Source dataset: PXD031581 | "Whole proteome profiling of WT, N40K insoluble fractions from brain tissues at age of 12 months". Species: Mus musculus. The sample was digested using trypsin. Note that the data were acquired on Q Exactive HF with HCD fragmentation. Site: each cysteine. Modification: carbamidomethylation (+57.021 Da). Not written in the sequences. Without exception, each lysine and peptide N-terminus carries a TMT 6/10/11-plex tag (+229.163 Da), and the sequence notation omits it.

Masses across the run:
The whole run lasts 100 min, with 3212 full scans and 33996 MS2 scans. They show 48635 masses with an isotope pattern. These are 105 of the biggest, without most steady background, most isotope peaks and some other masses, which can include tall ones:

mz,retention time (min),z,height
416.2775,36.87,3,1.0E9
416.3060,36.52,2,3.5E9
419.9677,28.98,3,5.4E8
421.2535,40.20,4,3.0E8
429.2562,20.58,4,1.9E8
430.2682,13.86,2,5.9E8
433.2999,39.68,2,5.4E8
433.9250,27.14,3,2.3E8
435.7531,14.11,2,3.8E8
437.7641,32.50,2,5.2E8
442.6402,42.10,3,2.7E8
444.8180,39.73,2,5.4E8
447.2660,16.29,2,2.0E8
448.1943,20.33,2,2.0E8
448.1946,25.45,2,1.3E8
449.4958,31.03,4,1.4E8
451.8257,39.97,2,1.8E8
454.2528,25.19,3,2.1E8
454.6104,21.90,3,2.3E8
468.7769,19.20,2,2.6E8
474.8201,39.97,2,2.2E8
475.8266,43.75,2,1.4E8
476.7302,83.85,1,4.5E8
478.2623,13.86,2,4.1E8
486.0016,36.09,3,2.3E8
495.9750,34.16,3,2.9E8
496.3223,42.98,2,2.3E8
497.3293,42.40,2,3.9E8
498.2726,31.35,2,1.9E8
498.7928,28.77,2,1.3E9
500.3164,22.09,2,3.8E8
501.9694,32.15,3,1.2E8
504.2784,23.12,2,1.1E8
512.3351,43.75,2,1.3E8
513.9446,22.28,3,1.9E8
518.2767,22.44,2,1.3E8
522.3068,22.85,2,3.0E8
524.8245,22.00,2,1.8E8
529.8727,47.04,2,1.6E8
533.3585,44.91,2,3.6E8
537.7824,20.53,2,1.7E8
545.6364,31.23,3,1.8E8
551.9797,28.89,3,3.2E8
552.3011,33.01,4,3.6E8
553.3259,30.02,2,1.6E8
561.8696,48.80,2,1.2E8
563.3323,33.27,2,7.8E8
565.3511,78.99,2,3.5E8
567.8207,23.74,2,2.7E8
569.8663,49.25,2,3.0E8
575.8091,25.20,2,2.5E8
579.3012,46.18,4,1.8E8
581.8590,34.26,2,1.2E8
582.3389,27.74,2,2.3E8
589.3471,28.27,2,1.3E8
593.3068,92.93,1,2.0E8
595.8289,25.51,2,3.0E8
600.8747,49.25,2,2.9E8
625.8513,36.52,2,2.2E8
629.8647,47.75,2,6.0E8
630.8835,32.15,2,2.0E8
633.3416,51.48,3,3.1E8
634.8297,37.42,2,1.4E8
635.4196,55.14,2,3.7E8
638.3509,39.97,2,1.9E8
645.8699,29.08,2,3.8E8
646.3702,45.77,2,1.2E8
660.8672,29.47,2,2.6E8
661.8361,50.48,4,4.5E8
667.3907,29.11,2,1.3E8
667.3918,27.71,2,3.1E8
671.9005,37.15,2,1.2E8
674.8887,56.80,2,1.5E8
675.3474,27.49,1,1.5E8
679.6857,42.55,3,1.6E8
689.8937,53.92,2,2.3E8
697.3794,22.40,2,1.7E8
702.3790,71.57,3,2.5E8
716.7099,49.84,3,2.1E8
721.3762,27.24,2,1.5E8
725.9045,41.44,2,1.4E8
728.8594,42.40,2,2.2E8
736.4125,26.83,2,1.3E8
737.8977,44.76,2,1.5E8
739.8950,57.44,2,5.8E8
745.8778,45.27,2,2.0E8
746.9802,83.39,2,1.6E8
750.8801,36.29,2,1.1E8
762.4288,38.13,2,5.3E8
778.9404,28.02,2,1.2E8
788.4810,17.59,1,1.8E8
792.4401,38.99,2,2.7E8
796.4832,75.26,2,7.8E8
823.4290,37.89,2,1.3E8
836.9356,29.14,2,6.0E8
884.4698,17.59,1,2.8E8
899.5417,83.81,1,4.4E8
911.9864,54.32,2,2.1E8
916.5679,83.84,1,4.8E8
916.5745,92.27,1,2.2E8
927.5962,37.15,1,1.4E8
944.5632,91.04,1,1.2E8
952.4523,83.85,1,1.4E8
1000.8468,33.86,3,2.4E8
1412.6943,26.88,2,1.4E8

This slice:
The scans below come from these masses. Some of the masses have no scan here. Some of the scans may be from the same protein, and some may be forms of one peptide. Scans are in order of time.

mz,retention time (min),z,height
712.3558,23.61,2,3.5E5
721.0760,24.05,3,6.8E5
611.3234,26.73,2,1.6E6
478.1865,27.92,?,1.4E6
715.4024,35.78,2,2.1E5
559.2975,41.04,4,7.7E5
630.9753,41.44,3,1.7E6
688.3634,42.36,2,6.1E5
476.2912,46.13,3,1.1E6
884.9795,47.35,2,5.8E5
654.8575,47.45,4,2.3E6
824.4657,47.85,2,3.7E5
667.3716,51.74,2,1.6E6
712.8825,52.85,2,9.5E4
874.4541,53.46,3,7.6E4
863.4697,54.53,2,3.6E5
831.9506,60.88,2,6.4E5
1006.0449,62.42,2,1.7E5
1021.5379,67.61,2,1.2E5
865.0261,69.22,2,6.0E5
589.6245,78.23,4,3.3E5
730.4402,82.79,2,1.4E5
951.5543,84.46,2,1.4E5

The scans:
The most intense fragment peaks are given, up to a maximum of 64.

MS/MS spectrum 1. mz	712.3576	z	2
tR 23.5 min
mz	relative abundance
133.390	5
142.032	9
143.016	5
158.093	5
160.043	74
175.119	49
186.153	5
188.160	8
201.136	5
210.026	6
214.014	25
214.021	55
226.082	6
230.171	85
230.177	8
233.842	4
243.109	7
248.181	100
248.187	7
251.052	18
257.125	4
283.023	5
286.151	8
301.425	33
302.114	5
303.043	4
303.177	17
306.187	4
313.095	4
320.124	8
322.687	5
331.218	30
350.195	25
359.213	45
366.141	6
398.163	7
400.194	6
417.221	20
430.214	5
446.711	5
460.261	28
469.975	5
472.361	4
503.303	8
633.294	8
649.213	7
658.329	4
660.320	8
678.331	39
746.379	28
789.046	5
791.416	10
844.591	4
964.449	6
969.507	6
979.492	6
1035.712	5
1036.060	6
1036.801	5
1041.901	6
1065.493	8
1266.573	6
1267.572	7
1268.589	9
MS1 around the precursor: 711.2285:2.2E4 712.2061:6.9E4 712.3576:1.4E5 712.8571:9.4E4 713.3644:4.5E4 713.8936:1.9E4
Suggested sequence: ETSTDSNERR
Match confidence: very likely, 90%
Protein: AHNAK nucleoprotein 2 (Ahnak2, A0A7N9VR94)
Annotation: y1 +R at 175.12, y2 +R at 331.22, y9 at 1065.49, b1 +E at 359.21, b2 +T at 460.26, b7 at 964.45, y1-NH3 at 158.09, intact tag at 230.17

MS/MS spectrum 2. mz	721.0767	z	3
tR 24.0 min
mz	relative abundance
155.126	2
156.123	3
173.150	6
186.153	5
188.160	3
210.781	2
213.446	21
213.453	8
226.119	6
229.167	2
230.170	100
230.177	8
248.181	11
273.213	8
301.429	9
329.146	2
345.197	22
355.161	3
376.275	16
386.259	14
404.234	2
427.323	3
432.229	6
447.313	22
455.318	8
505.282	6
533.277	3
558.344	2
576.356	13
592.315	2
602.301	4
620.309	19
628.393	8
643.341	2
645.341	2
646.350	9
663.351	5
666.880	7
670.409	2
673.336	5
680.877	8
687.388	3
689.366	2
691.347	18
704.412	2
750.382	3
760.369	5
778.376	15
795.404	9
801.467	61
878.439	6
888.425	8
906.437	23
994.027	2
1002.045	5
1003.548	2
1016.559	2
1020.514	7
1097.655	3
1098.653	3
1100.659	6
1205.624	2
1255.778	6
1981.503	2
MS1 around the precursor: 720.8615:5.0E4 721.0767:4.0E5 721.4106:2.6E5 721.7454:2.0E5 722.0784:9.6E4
Suggested sequence: DSTSASQPKPQEAK
Match confidence: near certain, 99%
Protein: Coiled-coil domain containing 187 (Ccdc187, A0A2I3BPI0)
Annotation: y1 +K at 376.28, y2 +A at 447.31, y3 +E at 576.36, y4 +Q at 704.41, y5 +P at 801.47, y7 +PK at 1255.78, y7++ at 628.39, b1 +D at 345.20, b2 +S at 432.23, b3 +T at 533.28, b4 +S at 620.31, b5 +A at 691.35, b6 +S at 778.38, b7 +Q at 906.44, b9++ +PK at 680.88, y3-H2O at 558.34, y4-NH3 at 687.39, b4-H2O at 602.30, b5-H2O at 673.34, b6-H2O at 760.37, b7-H2O at 888.43, a2 at 404.23, a3 at 505.28, a4 at 592.32, a5 at 663.35, a6 at 750.38, a7 at 878.44, internal-QP at 226.12, internal-QEA at 329.15, internal-PQE at 355.16, internal-PK-CO at 427.32, internal-PK at 455.32, internal-SQPK at 670.41, intact tag at 230.17

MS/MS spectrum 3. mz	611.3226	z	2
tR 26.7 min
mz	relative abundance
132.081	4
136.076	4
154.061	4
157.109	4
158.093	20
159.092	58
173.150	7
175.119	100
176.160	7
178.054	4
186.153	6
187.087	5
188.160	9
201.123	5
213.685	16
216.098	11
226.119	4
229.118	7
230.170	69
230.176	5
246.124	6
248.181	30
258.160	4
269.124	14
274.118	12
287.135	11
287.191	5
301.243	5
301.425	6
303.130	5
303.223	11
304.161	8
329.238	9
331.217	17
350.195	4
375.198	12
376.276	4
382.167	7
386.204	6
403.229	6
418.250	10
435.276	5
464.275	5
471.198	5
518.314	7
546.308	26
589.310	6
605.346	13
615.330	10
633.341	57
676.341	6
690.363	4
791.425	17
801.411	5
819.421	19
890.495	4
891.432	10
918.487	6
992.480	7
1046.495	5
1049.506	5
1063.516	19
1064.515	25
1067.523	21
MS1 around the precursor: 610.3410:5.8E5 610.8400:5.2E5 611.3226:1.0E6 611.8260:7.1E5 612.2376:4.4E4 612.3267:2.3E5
Suggested sequence: TSQSWVER
Match confidence: very likely, 90%
Protein: Ran-binding protein 3 (Ranbp3, Q9CT10)
Annotation: y1 +R at 175.12, y2 +E at 304.16, y3 +V at 403.23, y4 +W at 589.31, y5 +S at 676.34, y7 +SQ at 891.43, b1 +T at 331.22, b2 +S at 418.25, b3 +Q at 546.31, b4 +S at 633.34, b5 +W at 819.42, b6 +V at 918.49, y1-H2O at 157.11, y1-NH3 at 158.09, y2-NH3 at 287.14, y3-NH3 at 386.20, b4-H2O at 615.33, b5-H2O at 801.41, a1 at 303.22, a3 at 518.31, a4 at 605.35, a5 at 791.43, a6 at 890.50, internal-VE-CO at 201.12, internal-SQ at 216.10, internal-VE at 229.12, internal-SW-CO at 246.12, internal-SW at 274.12, internal-SQS at 303.13, Imm-W at 159.09, intact tag at 230.17

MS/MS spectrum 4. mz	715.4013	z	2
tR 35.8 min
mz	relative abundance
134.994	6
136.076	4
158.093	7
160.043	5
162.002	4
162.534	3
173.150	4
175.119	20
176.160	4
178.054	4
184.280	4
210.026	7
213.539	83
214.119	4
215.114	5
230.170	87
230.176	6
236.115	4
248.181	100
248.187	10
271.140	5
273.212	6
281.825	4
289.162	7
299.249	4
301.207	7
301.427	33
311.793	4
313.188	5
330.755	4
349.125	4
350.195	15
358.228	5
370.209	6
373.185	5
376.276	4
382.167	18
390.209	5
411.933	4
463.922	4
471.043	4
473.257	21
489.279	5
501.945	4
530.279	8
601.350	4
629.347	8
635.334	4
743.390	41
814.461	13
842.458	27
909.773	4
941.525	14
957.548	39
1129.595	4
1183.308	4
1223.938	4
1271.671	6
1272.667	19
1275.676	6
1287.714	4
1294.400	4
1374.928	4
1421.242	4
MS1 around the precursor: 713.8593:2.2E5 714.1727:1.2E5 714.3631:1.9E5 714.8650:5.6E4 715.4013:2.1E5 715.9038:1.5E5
Suggested sequence: AGDGVNVVVTGGR
Match confidence: near certain, 99%
Protein: EMILIN-2 (Emilin2, Q8K482)
Annotation: y1 +R at 175.12, y3 +GG at 289.16, y4 +T at 390.21, y5 +V at 489.28, y10 at 957.55, y12 +GD at 1129.60, b1 +A at 301.21, b2 +G at 358.23, b3 +D at 473.26, b4 +G at 530.28, b5 +V at 629.35, b6 +N at 743.39, b7 +V at 842.46, b8 +V at 941.53, y1-NH3 at 158.09, y2-NH3 at 215.11, y4-NH3 at 373.19, a1 at 273.21, a5 at 601.35, a7 at 814.46, internal-GVN at 271.14, internal-VNV at 313.19, internal-GVNV at 370.21, intact tag at 230.17

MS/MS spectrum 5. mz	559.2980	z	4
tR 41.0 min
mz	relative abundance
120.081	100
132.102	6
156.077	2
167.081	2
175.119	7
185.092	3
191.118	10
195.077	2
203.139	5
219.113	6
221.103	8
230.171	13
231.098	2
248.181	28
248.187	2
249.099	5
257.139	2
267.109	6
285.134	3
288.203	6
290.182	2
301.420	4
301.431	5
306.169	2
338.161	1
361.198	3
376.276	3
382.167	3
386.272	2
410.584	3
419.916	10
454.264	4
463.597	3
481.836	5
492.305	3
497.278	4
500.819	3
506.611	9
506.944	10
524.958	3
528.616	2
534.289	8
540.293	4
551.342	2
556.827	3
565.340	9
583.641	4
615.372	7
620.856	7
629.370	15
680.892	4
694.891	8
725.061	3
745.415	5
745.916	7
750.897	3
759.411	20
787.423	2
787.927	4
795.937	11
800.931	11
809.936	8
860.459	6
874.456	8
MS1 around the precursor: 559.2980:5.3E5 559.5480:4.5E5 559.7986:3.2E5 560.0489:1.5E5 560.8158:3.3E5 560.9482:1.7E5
Suggested sequence: RKQEEQMETEHFAL
Match confidence: near certain, 99%
Protein: PC4 and SFRS1-interacting protein (Psip1, A2BI12)
Annotation: y1 +L at 132.10, y2 +A at 203.14, b1 +R at 386.27, b4++ +KQE at 500.82, b5++ +E at 565.34, b6++ +Q at 629.37, b6+++ at 419.92, b7++ +M at 694.89, b7+++ at 463.60, b8++ +E at 759.41, b8+++ at 506.61, b9++ +T at 809.94, b9+++ at 540.29, b10++ +E at 874.46, b4-NH3++ at 492.31, b5-NH3++ at 556.83, b6-NH3++ at 620.86, b8-NH3++ at 750.90, b9-H2O++ at 800.93, internal-FA-CO at 191.12, internal-FA at 219.11, internal-ET at 231.10, internal-EH-H2O at 249.10, internal-HF-CO at 257.14, internal-EH at 267.11, internal-HF at 285.13, Imm-F at 120.08, intact tag at 230.17, b8+++ isotope at 506.94

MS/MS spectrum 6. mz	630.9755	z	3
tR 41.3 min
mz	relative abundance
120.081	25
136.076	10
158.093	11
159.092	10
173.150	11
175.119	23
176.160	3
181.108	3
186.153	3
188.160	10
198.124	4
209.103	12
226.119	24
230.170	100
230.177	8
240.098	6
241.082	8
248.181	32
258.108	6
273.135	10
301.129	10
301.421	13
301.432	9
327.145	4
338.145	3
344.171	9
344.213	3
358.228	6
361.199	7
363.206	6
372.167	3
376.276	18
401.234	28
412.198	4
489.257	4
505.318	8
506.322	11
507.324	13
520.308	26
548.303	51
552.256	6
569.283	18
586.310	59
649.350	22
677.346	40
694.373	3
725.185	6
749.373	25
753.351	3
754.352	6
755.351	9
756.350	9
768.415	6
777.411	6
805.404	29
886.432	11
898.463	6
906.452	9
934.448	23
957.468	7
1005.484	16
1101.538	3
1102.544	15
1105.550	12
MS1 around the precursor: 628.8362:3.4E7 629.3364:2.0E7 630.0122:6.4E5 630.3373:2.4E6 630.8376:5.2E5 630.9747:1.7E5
Suggested sequence: GGGFEQEAHYPQWR
Match confidence: near certain, 99%
Protein: Myotubularin-related protein 9 (Mtmr9, Q9Z2D0)
Annotation: y1 +R at 175.12, y2 +W at 361.20, y3 +Q at 489.26, y4 +P at 586.31, y5 +Y at 749.37, y6 +H at 886.43, y7 +A at 957.47, b2 +GG at 344.21, b3 +G at 401.23, b4 +F at 548.30, b5 +E at 677.35, b6 +Q at 805.40, b7 +E at 934.45, b8 +A at 1005.48, y1-NH3 at 158.09, y2-NH3 at 344.17, y4-NH3 at 569.28, a4 at 520.31, a5 at 649.35, a6 at 777.41, a7 at 906.45, internal-AH-CO at 181.11, internal-PQ-CO at 198.12, internal-AH at 209.10, internal-PQ at 226.12, internal-EQ-H2O at 240.10, internal-EQ at 258.11, internal-HY-CO at 273.14, internal-HY at 301.13, internal-EAH at 338.15, internal-AHY at 372.17, internal-PQW at 412.20, Imm-F at 120.08, Imm-Y at 136.08, Imm-W at 159.09, intact tag at 230.17

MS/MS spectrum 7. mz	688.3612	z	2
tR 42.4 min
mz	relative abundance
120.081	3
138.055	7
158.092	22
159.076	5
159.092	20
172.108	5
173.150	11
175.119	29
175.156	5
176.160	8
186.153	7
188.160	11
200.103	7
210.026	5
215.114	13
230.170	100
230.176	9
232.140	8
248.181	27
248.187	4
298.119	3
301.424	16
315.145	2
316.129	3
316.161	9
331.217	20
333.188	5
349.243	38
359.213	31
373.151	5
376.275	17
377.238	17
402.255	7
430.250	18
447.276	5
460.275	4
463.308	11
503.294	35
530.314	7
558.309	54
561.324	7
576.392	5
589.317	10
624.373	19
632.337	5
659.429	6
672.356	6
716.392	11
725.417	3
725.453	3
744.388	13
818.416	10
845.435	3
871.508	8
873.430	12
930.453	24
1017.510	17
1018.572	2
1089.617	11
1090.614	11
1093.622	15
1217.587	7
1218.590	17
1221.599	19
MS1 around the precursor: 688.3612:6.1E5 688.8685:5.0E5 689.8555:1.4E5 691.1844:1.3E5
Suggested sequence: EAQWEGLTGR
Match confidence: near certain, 99%
Protein: Glutamate receptor ionotropic, kainate 3 (Grik3, B1AS29)
Annotation: y1 +R at 175.12, y2 +G at 232.14, y3 +T at 333.19, y5 +GL at 503.29, y6 +E at 632.34, y7 +W at 818.42, y9 +AQ at 1017.51, b1 +E at 359.21, b2 +A at 430.25, b3 +Q at 558.31, b4 +W at 744.39, b5 +E at 873.43, b6 +G at 930.45, y1-NH3 at 158.09, y2-NH3 at 215.11, y3-NH3 at 316.16, a1 at 331.22, a2 at 402.26, a3 at 530.31, a4 at 716.39, a5 at 845.44, internal-TG at 159.08, internal-AQ-CO at 172.11, internal-AQ at 200.10, internal-WE-H2O at 298.12, internal-QW at 315.15, internal-WE at 316.13, internal-WEG at 373.15, Imm-W at 159.09, intact tag at 230.17

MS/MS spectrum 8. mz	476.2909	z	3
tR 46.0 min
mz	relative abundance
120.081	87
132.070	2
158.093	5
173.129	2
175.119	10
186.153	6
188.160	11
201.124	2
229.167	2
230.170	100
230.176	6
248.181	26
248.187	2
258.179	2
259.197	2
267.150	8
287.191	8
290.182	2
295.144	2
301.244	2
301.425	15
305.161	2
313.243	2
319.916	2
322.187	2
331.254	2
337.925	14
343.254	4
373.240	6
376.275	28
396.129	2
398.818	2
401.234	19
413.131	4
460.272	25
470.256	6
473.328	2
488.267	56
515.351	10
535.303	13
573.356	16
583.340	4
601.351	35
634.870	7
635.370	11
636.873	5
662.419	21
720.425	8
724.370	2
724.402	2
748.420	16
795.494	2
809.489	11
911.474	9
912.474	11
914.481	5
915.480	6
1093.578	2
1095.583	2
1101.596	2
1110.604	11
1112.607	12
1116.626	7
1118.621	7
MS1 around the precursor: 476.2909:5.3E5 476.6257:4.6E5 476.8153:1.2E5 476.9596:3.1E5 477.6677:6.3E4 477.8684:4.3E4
Suggested sequence: GNSLFFRK
Match confidence: near certain, 99%
Protein: Mitochondrial carrier homolog 2 (Mtch2, Q791V5)
Annotation: y1 +K at 376.28, b1 +G at 287.19, b2 +N at 401.23, b3 +S at 488.27, b4 +L at 601.35, b5 +F at 748.42, y2-NH3 at 515.35, y2-NH3++ at 258.18, y3-NH3 at 662.42, y4-NH3 at 809.49, b3-H2O at 470.26, b4-H2O at 583.34, a1 at 259.20, a2 at 373.24, a3 at 460.27, a4 at 573.36, a5 at 720.43, internal-SL-CO at 173.13, internal-SL at 201.12, internal-FF-CO at 267.15, internal-FF at 295.14, Imm-F at 120.08, intact tag at 230.17

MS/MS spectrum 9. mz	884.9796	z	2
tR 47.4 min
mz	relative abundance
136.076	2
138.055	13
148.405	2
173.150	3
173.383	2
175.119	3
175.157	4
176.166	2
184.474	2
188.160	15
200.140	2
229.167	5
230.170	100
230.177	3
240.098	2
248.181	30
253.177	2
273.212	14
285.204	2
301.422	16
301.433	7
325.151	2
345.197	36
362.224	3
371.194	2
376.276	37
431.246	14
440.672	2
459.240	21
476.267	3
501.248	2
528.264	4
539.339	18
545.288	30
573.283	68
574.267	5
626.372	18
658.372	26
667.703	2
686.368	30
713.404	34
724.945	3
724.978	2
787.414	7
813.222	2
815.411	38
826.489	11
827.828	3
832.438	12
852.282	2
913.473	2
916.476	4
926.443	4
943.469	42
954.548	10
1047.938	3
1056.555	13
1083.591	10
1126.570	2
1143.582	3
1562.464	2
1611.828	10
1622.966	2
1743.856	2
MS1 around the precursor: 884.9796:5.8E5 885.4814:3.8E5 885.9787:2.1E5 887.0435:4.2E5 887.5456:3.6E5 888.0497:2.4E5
Suggested sequence: DNNIEQISSYK
Match confidence: near certain, 99%
Protein: Keratin, type I cytoskeletal 10 (KRT10, P13645, Homo sapiens) (or a close relative), a common contaminant
Annotation: y1 +K at 376.28, y2 +Y at 539.34, y3 +S at 626.37, y4 +S at 713.40, y5 +I at 826.49, y6 +Q at 954.55, y7 +E at 1083.59, b1 +D at 345.20, b2 +N at 459.24, b3 +N at 573.28, b4 +I at 686.37, b5 +E at 815.41, b6 +Q at 943.47, b7 +I at 1056.56, b8 +S at 1143.58, b6-NH3 at 926.44, a2 at 431.25, a3 at 545.29, a4 at 658.37, a5 at 787.41, internal-IEQ at 371.19, Imm-Y at 136.08, intact tag at 230.17

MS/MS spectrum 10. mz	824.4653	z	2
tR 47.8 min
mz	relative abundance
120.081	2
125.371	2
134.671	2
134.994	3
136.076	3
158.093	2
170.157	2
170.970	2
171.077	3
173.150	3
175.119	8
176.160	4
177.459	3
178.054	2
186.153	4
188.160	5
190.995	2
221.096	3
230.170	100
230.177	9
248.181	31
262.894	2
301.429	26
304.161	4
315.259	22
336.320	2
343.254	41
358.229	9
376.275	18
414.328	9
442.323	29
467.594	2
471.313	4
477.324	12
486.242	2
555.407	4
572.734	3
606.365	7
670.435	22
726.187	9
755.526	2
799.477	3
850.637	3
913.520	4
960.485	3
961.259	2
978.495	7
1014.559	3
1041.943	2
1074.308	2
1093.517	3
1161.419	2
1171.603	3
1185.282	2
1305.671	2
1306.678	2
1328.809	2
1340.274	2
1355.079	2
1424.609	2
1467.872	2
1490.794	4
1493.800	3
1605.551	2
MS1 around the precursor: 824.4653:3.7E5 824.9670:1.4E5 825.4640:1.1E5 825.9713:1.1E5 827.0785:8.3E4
Suggested sequence: LVLDENEETK
Match confidence: near certain, 99%
Protein: Transcriptional regulator ATRX (Atrx, Q61687)
Annotation: y1 +K at 376.28, y2 +T at 477.32, y3 +E at 606.37, y6 +ENE at 978.50, y7 +D at 1093.52, y9 +VL at 1305.67, b1 +L at 343.25, b2 +V at 442.32, b3 +L at 555.41, b4 +D at 670.44, b5 +E at 799.48, b6 +N at 913.52, b8 +EE at 1171.60, y6-H2O at 960.49, a1 at 315.26, a2 at 414.33, intact tag at 230.17, y9 isotope at 1306.68

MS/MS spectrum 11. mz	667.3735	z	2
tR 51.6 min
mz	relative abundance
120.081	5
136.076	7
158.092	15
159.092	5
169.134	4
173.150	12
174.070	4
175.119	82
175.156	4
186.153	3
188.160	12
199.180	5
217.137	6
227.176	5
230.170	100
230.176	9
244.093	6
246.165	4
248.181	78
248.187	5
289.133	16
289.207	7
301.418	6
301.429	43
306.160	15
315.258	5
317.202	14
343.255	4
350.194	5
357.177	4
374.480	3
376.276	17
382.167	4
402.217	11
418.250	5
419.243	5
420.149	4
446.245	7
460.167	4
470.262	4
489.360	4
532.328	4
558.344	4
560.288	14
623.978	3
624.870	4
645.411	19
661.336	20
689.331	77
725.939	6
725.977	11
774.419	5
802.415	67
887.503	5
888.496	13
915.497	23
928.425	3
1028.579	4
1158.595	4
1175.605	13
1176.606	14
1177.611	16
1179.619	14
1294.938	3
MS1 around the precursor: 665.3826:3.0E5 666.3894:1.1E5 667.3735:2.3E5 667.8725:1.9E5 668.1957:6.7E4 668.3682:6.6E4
Suggested sequence: SENELILMR
Match confidence: near certain, 99%
Protein: RUN and FYVE domain-containing protein 2 (Rufy2, Q8R4C2)
Annotation: y1 +R at 175.12, y2 +M at 306.16, y3 +L at 419.24, y4 +I at 532.33, y5 +L at 645.41, y7 +NE at 888.50, b1 +S at 317.20, b2 +E at 446.25, b3 +N at 560.29, b4 +E at 689.33, b5 +L at 802.42, b6 +I at 915.50, b7 +L at 1028.58, y1-NH3 at 158.09, y2-NH3 at 289.13, y3-NH3 at 402.22, a1 at 289.21, a2 at 418.25, a4 at 661.34, a5 at 774.42, a6 at 887.50, internal-LI-CO at 199.18, internal-LI at 227.18, internal-EN at 244.09, internal-NEL at 357.18, internal-NELI at 470.26, intact tag at 230.17

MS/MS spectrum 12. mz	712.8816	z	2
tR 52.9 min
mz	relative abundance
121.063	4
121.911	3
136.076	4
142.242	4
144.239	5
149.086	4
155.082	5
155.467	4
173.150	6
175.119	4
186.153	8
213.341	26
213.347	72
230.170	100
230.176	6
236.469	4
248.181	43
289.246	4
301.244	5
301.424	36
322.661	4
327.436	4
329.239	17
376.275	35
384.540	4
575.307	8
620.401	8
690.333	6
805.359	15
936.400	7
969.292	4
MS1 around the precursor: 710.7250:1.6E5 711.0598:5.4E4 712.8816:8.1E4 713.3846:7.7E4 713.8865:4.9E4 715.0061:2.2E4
Suggested sequence: VMDDDMLK
Match confidence: near certain, 99%
Protein: Dynein regulatory complex subunit 3 (Drc3, Q9D5E4)
Annotation: y1 +K at 376.28, y3 +ML at 620.40, b1 +V at 329.24, b3 +MD at 575.31, b4 +D at 690.33, b5 +D at 805.36, b6 +M at 936.40, a1 at 301.24, intact tag at 230.17

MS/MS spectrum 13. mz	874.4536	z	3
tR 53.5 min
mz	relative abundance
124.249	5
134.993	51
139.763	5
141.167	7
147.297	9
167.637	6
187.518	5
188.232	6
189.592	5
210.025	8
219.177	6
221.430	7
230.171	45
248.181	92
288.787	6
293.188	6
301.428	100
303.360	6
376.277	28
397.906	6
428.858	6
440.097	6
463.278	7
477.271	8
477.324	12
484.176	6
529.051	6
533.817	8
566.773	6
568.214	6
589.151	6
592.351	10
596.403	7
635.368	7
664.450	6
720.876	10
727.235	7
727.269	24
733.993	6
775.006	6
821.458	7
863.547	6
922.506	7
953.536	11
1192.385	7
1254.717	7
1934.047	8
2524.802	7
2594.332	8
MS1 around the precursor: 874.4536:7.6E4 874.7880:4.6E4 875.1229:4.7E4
Suggested sequence: ARQPAAELMQDVCTTQDTK
Match confidence: near certain, 99%
Protein: Tripartite motif-containing protein 26 (Trim26, Q99PN3)
Annotation: y1 +K at 376.28, y2 +T at 477.32, y3 +D at 592.35, y5 +TQ at 821.46, y6 +T at 922.51, b3++ +ARQ at 293.19, b7 at 953.54, b7++ at 477.27, b8++ +L at 533.82, b11++ +MQD at 720.88, intact tag at 230.17

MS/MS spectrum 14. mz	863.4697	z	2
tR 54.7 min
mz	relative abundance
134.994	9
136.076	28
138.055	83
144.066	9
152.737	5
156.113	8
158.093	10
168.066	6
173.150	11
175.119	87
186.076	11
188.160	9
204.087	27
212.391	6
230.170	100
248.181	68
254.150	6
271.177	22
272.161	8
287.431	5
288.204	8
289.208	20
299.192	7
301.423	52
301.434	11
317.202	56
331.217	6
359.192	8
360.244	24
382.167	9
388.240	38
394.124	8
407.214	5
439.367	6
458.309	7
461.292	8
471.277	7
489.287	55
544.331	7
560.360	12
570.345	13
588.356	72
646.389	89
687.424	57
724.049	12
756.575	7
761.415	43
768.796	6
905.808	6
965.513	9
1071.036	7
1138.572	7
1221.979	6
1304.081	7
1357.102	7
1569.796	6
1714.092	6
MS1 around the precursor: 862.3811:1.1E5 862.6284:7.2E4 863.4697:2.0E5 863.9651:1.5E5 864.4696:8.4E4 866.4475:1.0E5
Suggested sequence: SATVVYDDSTGLIR
Match confidence: near certain, 99%
Protein: Glutamate receptor ionotropic, kainate 3 (Grik3, B1AS29)
Annotation: y1 +R at 175.12, y2 +I at 288.20, y4 +GL at 458.31, y6 +ST at 646.39, y7 +D at 761.42, y10 +VYD at 1138.57, b1 +S at 317.20, b2 +A at 388.24, b3 +T at 489.29, b4 +V at 588.36, b5 +V at 687.42, b7 +YD at 965.51, y1-NH3 at 158.09, y2-NH3 at 271.18, b3-H2O at 471.28, b4-H2O at 570.35, a1 at 289.21, a2 at 360.24, a3 at 461.29, a4 at 560.36, internal-ATV-H2O at 254.15, internal-ATV at 272.16, internal-STGL at 359.19, internal-YDD at 394.12, Imm-Y at 136.08, intact tag at 230.17

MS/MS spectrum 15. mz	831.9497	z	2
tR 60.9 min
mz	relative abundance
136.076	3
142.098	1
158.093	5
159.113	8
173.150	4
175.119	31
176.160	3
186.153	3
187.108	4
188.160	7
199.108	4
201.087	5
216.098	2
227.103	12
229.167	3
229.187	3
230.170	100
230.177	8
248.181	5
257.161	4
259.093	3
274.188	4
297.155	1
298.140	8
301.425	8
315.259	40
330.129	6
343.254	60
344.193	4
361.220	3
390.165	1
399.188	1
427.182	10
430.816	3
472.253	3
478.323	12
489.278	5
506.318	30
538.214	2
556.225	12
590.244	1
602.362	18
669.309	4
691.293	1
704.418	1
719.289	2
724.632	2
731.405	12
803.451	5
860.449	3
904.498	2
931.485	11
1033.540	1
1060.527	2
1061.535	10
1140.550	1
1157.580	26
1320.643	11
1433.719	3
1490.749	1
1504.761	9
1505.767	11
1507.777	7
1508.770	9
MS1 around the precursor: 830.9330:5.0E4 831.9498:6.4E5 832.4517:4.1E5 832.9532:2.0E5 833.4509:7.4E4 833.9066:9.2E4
Suggested sequence: LYPEAEEIGASVR
Match confidence: near certain, 99%
Protein: RUN and FYVE domain-containing protein 2 (Rufy2, Q8R4C2)
Annotation: y1 +R at 175.12, y2 +V at 274.19, y3 +S at 361.22, y5 +GA at 489.28, y6 +I at 602.36, y7 +E at 731.41, y8 +E at 860.45, y9 +A at 931.49, y10 +E at 1060.53, y11 +P at 1157.58, y12 +Y at 1320.64, b1 +L at 343.25, b2 +Y at 506.32, b5 +PEA at 803.45, b7 +EE at 1061.54, y1-NH3 at 158.09, y2-NH3 at 257.16, y3-NH3 at 344.19, y5-NH3 at 472.25, y11-NH3 at 1140.55, a1 at 315.26, a2 at 478.32, a7 at 1033.54, internal-SV-CO at 159.11, internal-SV at 187.11, internal-PE-CO at 199.11, internal-EA at 201.09, internal-GAS at 216.10, internal-PE at 227.10, internal-EE at 259.09, internal-PEA at 298.14, internal-EAE at 330.13, internal-YPE at 390.17, internal-PEAE at 427.18, internal-PEAEE at 556.23, internal-PEAEEI at 669.31, Imm-Y at 136.08, intact tag at 230.17

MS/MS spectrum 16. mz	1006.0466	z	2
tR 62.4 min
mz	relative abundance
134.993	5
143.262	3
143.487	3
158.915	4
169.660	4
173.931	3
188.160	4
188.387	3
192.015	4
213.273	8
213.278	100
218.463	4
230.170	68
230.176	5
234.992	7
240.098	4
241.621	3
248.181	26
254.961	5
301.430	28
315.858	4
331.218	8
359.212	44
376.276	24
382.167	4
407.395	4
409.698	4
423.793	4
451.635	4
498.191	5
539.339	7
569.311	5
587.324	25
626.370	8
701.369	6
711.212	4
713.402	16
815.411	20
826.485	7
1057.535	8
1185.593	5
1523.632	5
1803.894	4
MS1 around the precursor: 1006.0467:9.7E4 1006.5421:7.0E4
Against scan 9, the neutral mass is about 242.13 Da heavier. Recurring here: scan 9's y1, y2, y3, y4 and y5. Moved by the same mass: that scan's b1 to 587.32 (b3 here), b2 to 701.37 (b4 here), b3 to 815.41 (b5 here), b5 to 1057.54 (b7 here), b6 to 1185.59 (b8 here).
Suggested sequence: EIDNNIEQISSYK
Match confidence: near certain, 99%
Protein: Keratin, type I cytoskeletal 10 (KRT10, P13645, Homo sapiens) (or a close relative), a common contaminant
Annotation: y1 +K at 376.28, y2 +Y at 539.34, y3 +S at 626.37, y4 +S at 713.40, y5 +I at 826.49, b1 +E at 359.21, b3 +ID at 587.32, b4 +N at 701.37, b5 +N at 815.41, b7 +IE at 1057.54, b8 +Q at 1185.59, b3-H2O at 569.31, a1 at 331.22, intact tag at 230.17

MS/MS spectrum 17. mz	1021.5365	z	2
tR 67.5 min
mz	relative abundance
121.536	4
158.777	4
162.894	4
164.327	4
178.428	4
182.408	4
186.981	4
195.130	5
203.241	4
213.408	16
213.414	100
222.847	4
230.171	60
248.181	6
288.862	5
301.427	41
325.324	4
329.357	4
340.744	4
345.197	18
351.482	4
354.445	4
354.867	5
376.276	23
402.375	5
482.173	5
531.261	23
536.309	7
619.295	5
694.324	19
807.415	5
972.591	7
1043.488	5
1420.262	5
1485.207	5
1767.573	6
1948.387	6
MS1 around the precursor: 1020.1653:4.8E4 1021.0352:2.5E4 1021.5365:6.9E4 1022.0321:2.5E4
Suggested sequence: EGDYIVSIQGVDCK via the M+1 peak
Match confidence: likely, 70%
Also possible: EGDYIVSIQ(+0.98)GVDCK (long shot, 10%)
Either deamidation, or the instrument picked a heavier isotope.
Protein: Rhophilin-2 (Rhpn2, Q8BWR8), if the peptide is right
Annotation, taking the likeliest candidate: y1 +K at 376.28, y2 +C at 536.31, b3 +EGD at 531.26, b4 +Y at 694.32, b5 +I at 807.42, intact tag at 230.17

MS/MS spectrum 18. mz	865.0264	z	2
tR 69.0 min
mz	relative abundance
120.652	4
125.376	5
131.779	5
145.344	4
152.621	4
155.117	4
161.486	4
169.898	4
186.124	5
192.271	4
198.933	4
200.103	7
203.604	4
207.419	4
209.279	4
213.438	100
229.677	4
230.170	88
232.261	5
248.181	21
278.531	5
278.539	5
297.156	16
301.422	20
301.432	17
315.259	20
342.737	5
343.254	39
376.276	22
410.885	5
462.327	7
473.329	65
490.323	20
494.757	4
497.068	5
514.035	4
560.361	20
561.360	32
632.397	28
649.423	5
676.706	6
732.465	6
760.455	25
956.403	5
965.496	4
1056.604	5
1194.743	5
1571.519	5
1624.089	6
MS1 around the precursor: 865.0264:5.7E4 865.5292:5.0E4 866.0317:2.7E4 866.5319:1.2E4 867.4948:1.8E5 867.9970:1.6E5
Suggested sequence: LFAAQPAQLSPK
Match confidence: near certain, 99%
Protein: Pleckstrin homology domain-containing family H member 1 (Plekhh1, Q80TI1)
Annotation: y1 +K at 376.28, y2 +P at 473.33, y3 +S at 560.36, b1 +L at 343.25, b2 +F at 490.32, b3 +A at 561.36, b4 +A at 632.40, b5 +Q at 760.46, b8 +PAQ at 1056.60, a1 at 315.26, a2 at 462.33, a5 at 732.47, internal-AQ at 200.10, internal-AQP at 297.16, intact tag at 230.17

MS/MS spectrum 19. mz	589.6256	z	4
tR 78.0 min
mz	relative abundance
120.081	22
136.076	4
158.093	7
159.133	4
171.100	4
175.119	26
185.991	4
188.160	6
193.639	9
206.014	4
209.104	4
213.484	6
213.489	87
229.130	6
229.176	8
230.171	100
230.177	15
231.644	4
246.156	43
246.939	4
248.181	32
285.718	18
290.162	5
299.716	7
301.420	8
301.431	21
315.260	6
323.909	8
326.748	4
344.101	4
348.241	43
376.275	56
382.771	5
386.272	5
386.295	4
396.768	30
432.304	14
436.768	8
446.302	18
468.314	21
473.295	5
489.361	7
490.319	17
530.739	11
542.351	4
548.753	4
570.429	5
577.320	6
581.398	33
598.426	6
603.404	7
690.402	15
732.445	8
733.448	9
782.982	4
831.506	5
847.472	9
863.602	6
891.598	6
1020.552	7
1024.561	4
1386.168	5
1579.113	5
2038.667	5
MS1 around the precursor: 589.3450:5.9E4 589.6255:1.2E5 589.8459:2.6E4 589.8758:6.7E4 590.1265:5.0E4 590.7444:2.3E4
Suggested sequence: RVLPPVIFKDENLK
Match confidence: near certain, 99%
Protein: Small ribosomal subunit protein mS22 (Mrps22, Q9CXW2)
Annotation: y1 +K at 376.28, y2 +L at 489.36, y3 +N at 603.40, y4 +E at 732.45, y5 +D at 847.47, b1 +R at 386.27, b1++ at 193.64, b3 +VL at 598.43, b3++ at 299.72, b4++ +P at 348.24, b5++ +P at 396.77, b6 +V at 891.60, b6++ at 446.30, b2-NH3 at 468.31, b3-NH3 at 581.40, a3 at 570.43, a6 at 863.60, internal-IFKD at 733.45, Imm-F at 120.08, intact tag at 230.17

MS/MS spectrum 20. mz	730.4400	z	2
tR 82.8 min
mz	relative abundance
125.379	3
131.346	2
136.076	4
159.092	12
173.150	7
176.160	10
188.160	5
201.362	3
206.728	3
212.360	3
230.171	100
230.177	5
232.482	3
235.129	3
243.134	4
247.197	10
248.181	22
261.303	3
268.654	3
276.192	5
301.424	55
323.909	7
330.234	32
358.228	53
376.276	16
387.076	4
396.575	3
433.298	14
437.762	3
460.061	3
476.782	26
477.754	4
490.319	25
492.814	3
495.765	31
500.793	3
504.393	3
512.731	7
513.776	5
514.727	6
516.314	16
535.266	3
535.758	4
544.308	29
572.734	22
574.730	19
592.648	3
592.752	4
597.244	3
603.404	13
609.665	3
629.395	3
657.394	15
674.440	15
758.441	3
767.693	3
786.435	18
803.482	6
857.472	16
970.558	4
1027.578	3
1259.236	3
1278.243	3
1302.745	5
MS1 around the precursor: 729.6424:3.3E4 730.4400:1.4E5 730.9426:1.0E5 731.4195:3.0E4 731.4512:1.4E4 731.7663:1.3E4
Suggested sequence: QWLEALGGK
Match confidence: near certain, 99%
Protein: Rho GTPase-activating protein 10 (Arhgap10, Q6Y5D8)
Annotation: y1 +K at 376.28, y2 +G at 433.30, y3 +G at 490.32, y4 +L at 603.40, y5 +A at 674.44, y6 +E at 803.48, b1 +Q at 358.23, b2 +W at 544.31, b3 +L at 657.39, b4 +E at 786.44, b5 +A at 857.47, b6 +L at 970.56, b7 +G at 1027.58, a1 at 330.23, a2 at 516.31, a3 at 629.40, a4 at 758.44, Imm-W at 159.09, intact tag at 230.17

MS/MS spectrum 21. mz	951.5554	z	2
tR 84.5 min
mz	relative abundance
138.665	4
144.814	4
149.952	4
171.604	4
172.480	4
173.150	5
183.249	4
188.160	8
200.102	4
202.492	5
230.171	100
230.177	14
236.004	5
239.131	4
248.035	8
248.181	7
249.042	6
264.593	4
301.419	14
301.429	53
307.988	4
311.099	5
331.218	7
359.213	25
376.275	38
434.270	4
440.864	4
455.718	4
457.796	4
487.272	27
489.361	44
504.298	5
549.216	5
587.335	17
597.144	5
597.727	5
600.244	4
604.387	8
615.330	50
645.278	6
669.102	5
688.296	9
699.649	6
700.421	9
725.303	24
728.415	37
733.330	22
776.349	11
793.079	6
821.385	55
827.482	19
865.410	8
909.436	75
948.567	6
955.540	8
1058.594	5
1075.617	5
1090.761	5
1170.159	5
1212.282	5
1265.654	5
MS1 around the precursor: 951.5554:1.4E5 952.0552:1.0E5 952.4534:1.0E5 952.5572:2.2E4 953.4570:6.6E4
Suggested sequence: EQQLVQLETDLK
Match confidence: near certain, 99%
Protein: RUN and FYVE domain-containing protein 2 (Rufy2, Q8R4C2)
Annotation: y1 +K at 376.28, y2 +L at 489.36, y3 +D at 604.39, y7 at 1075.62, b1 +E at 359.21, b2 +Q at 487.27, b3 +Q at 615.33, b4 +L at 728.42, b5 +V at 827.48, b6 +Q at 955.54, y7-NH3 at 1058.59, a1 at 331.22, a3 at 587.34, a4 at 700.42, intact tag at 230.17

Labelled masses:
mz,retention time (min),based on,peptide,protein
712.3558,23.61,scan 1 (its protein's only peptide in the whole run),ETSTDSNERR,Ahnak2 (rests on one peptide)
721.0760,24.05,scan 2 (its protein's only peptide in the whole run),DSTSASQPKPQEAK,Ccdc187 (rests on one peptide)
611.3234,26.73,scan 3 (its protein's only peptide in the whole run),TSQSWVER,Ranbp3 (rests on one peptide)
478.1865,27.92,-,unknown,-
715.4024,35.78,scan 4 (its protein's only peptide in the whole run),AGDGVNVVVTGGR,Emilin2 (rests on one peptide)
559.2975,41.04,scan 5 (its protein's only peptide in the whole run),RKQEEQMETEHFAL,Psip1 (rests on one peptide)
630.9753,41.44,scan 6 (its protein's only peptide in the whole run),GGGFEQEAHYPQWR,Mtmr9 (rests on one peptide)
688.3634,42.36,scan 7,EAQWEGLTGR,Grik3
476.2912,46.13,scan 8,GNSLFFRK,Mtch2
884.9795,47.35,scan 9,DNNIEQISSYK,"KRT10 of Homo sapiens (or a close relative), a contaminant"
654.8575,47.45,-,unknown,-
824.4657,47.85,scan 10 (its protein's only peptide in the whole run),LVLDENEETK,Atrx (rests on one peptide)
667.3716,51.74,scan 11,SENELILMR,Rufy2
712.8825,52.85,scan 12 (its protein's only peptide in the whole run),VMDDDMLK,Drc3 (rests on one peptide)
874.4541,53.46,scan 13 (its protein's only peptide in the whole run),ARQPAAELMQDVCTTQDTK,Trim26 (rests on one peptide)
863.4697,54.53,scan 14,SATVVYDDSTGLIR,Grik3
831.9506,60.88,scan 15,LYPEAEEIGASVR,Rufy2
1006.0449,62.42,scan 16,EIDNNIEQISSYK,"KRT10 of Homo sapiens (or a close relative), a contaminant"
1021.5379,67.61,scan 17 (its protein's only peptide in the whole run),EGDYIVSIQGVDCK via the M+1 peak (uncertain),"Rhpn2, if the peptide is right (rests on one peptide)"
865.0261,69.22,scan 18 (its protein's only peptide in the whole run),LFAAQPAQLSPK,Plekhh1 (rests on one peptide)
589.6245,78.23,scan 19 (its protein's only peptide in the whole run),RVLPPVIFKDENLK,Mrps22 (rests on one peptide)
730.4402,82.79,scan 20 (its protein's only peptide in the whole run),QWLEALGGK,Arhgap10 (rests on one peptide)
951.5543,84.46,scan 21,EQQLVQLETDLK,Rufy2

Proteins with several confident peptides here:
- Scans 7 and 14: 2 peptides of Glutamate receptor ionotropic, kainate 3 (Grik3, B1AS29). These scans cover residues 174-187 and 368-377 of its 919 residues.
- Scans 9 and 16: 2 peptides of Keratin, type I cytoskeletal 10 (KRT10, P13645, Homo sapiens), a common contaminant. These scans cover residues 350-362 of its 584 residues.
- Scans 11, 15 and 21: 3 peptides of RUN and FYVE domain-containing protein 2 (Rufy2, Q8R4C2). These scans cover residues 81-93, 260-268 and 439-450 of its 606 residues.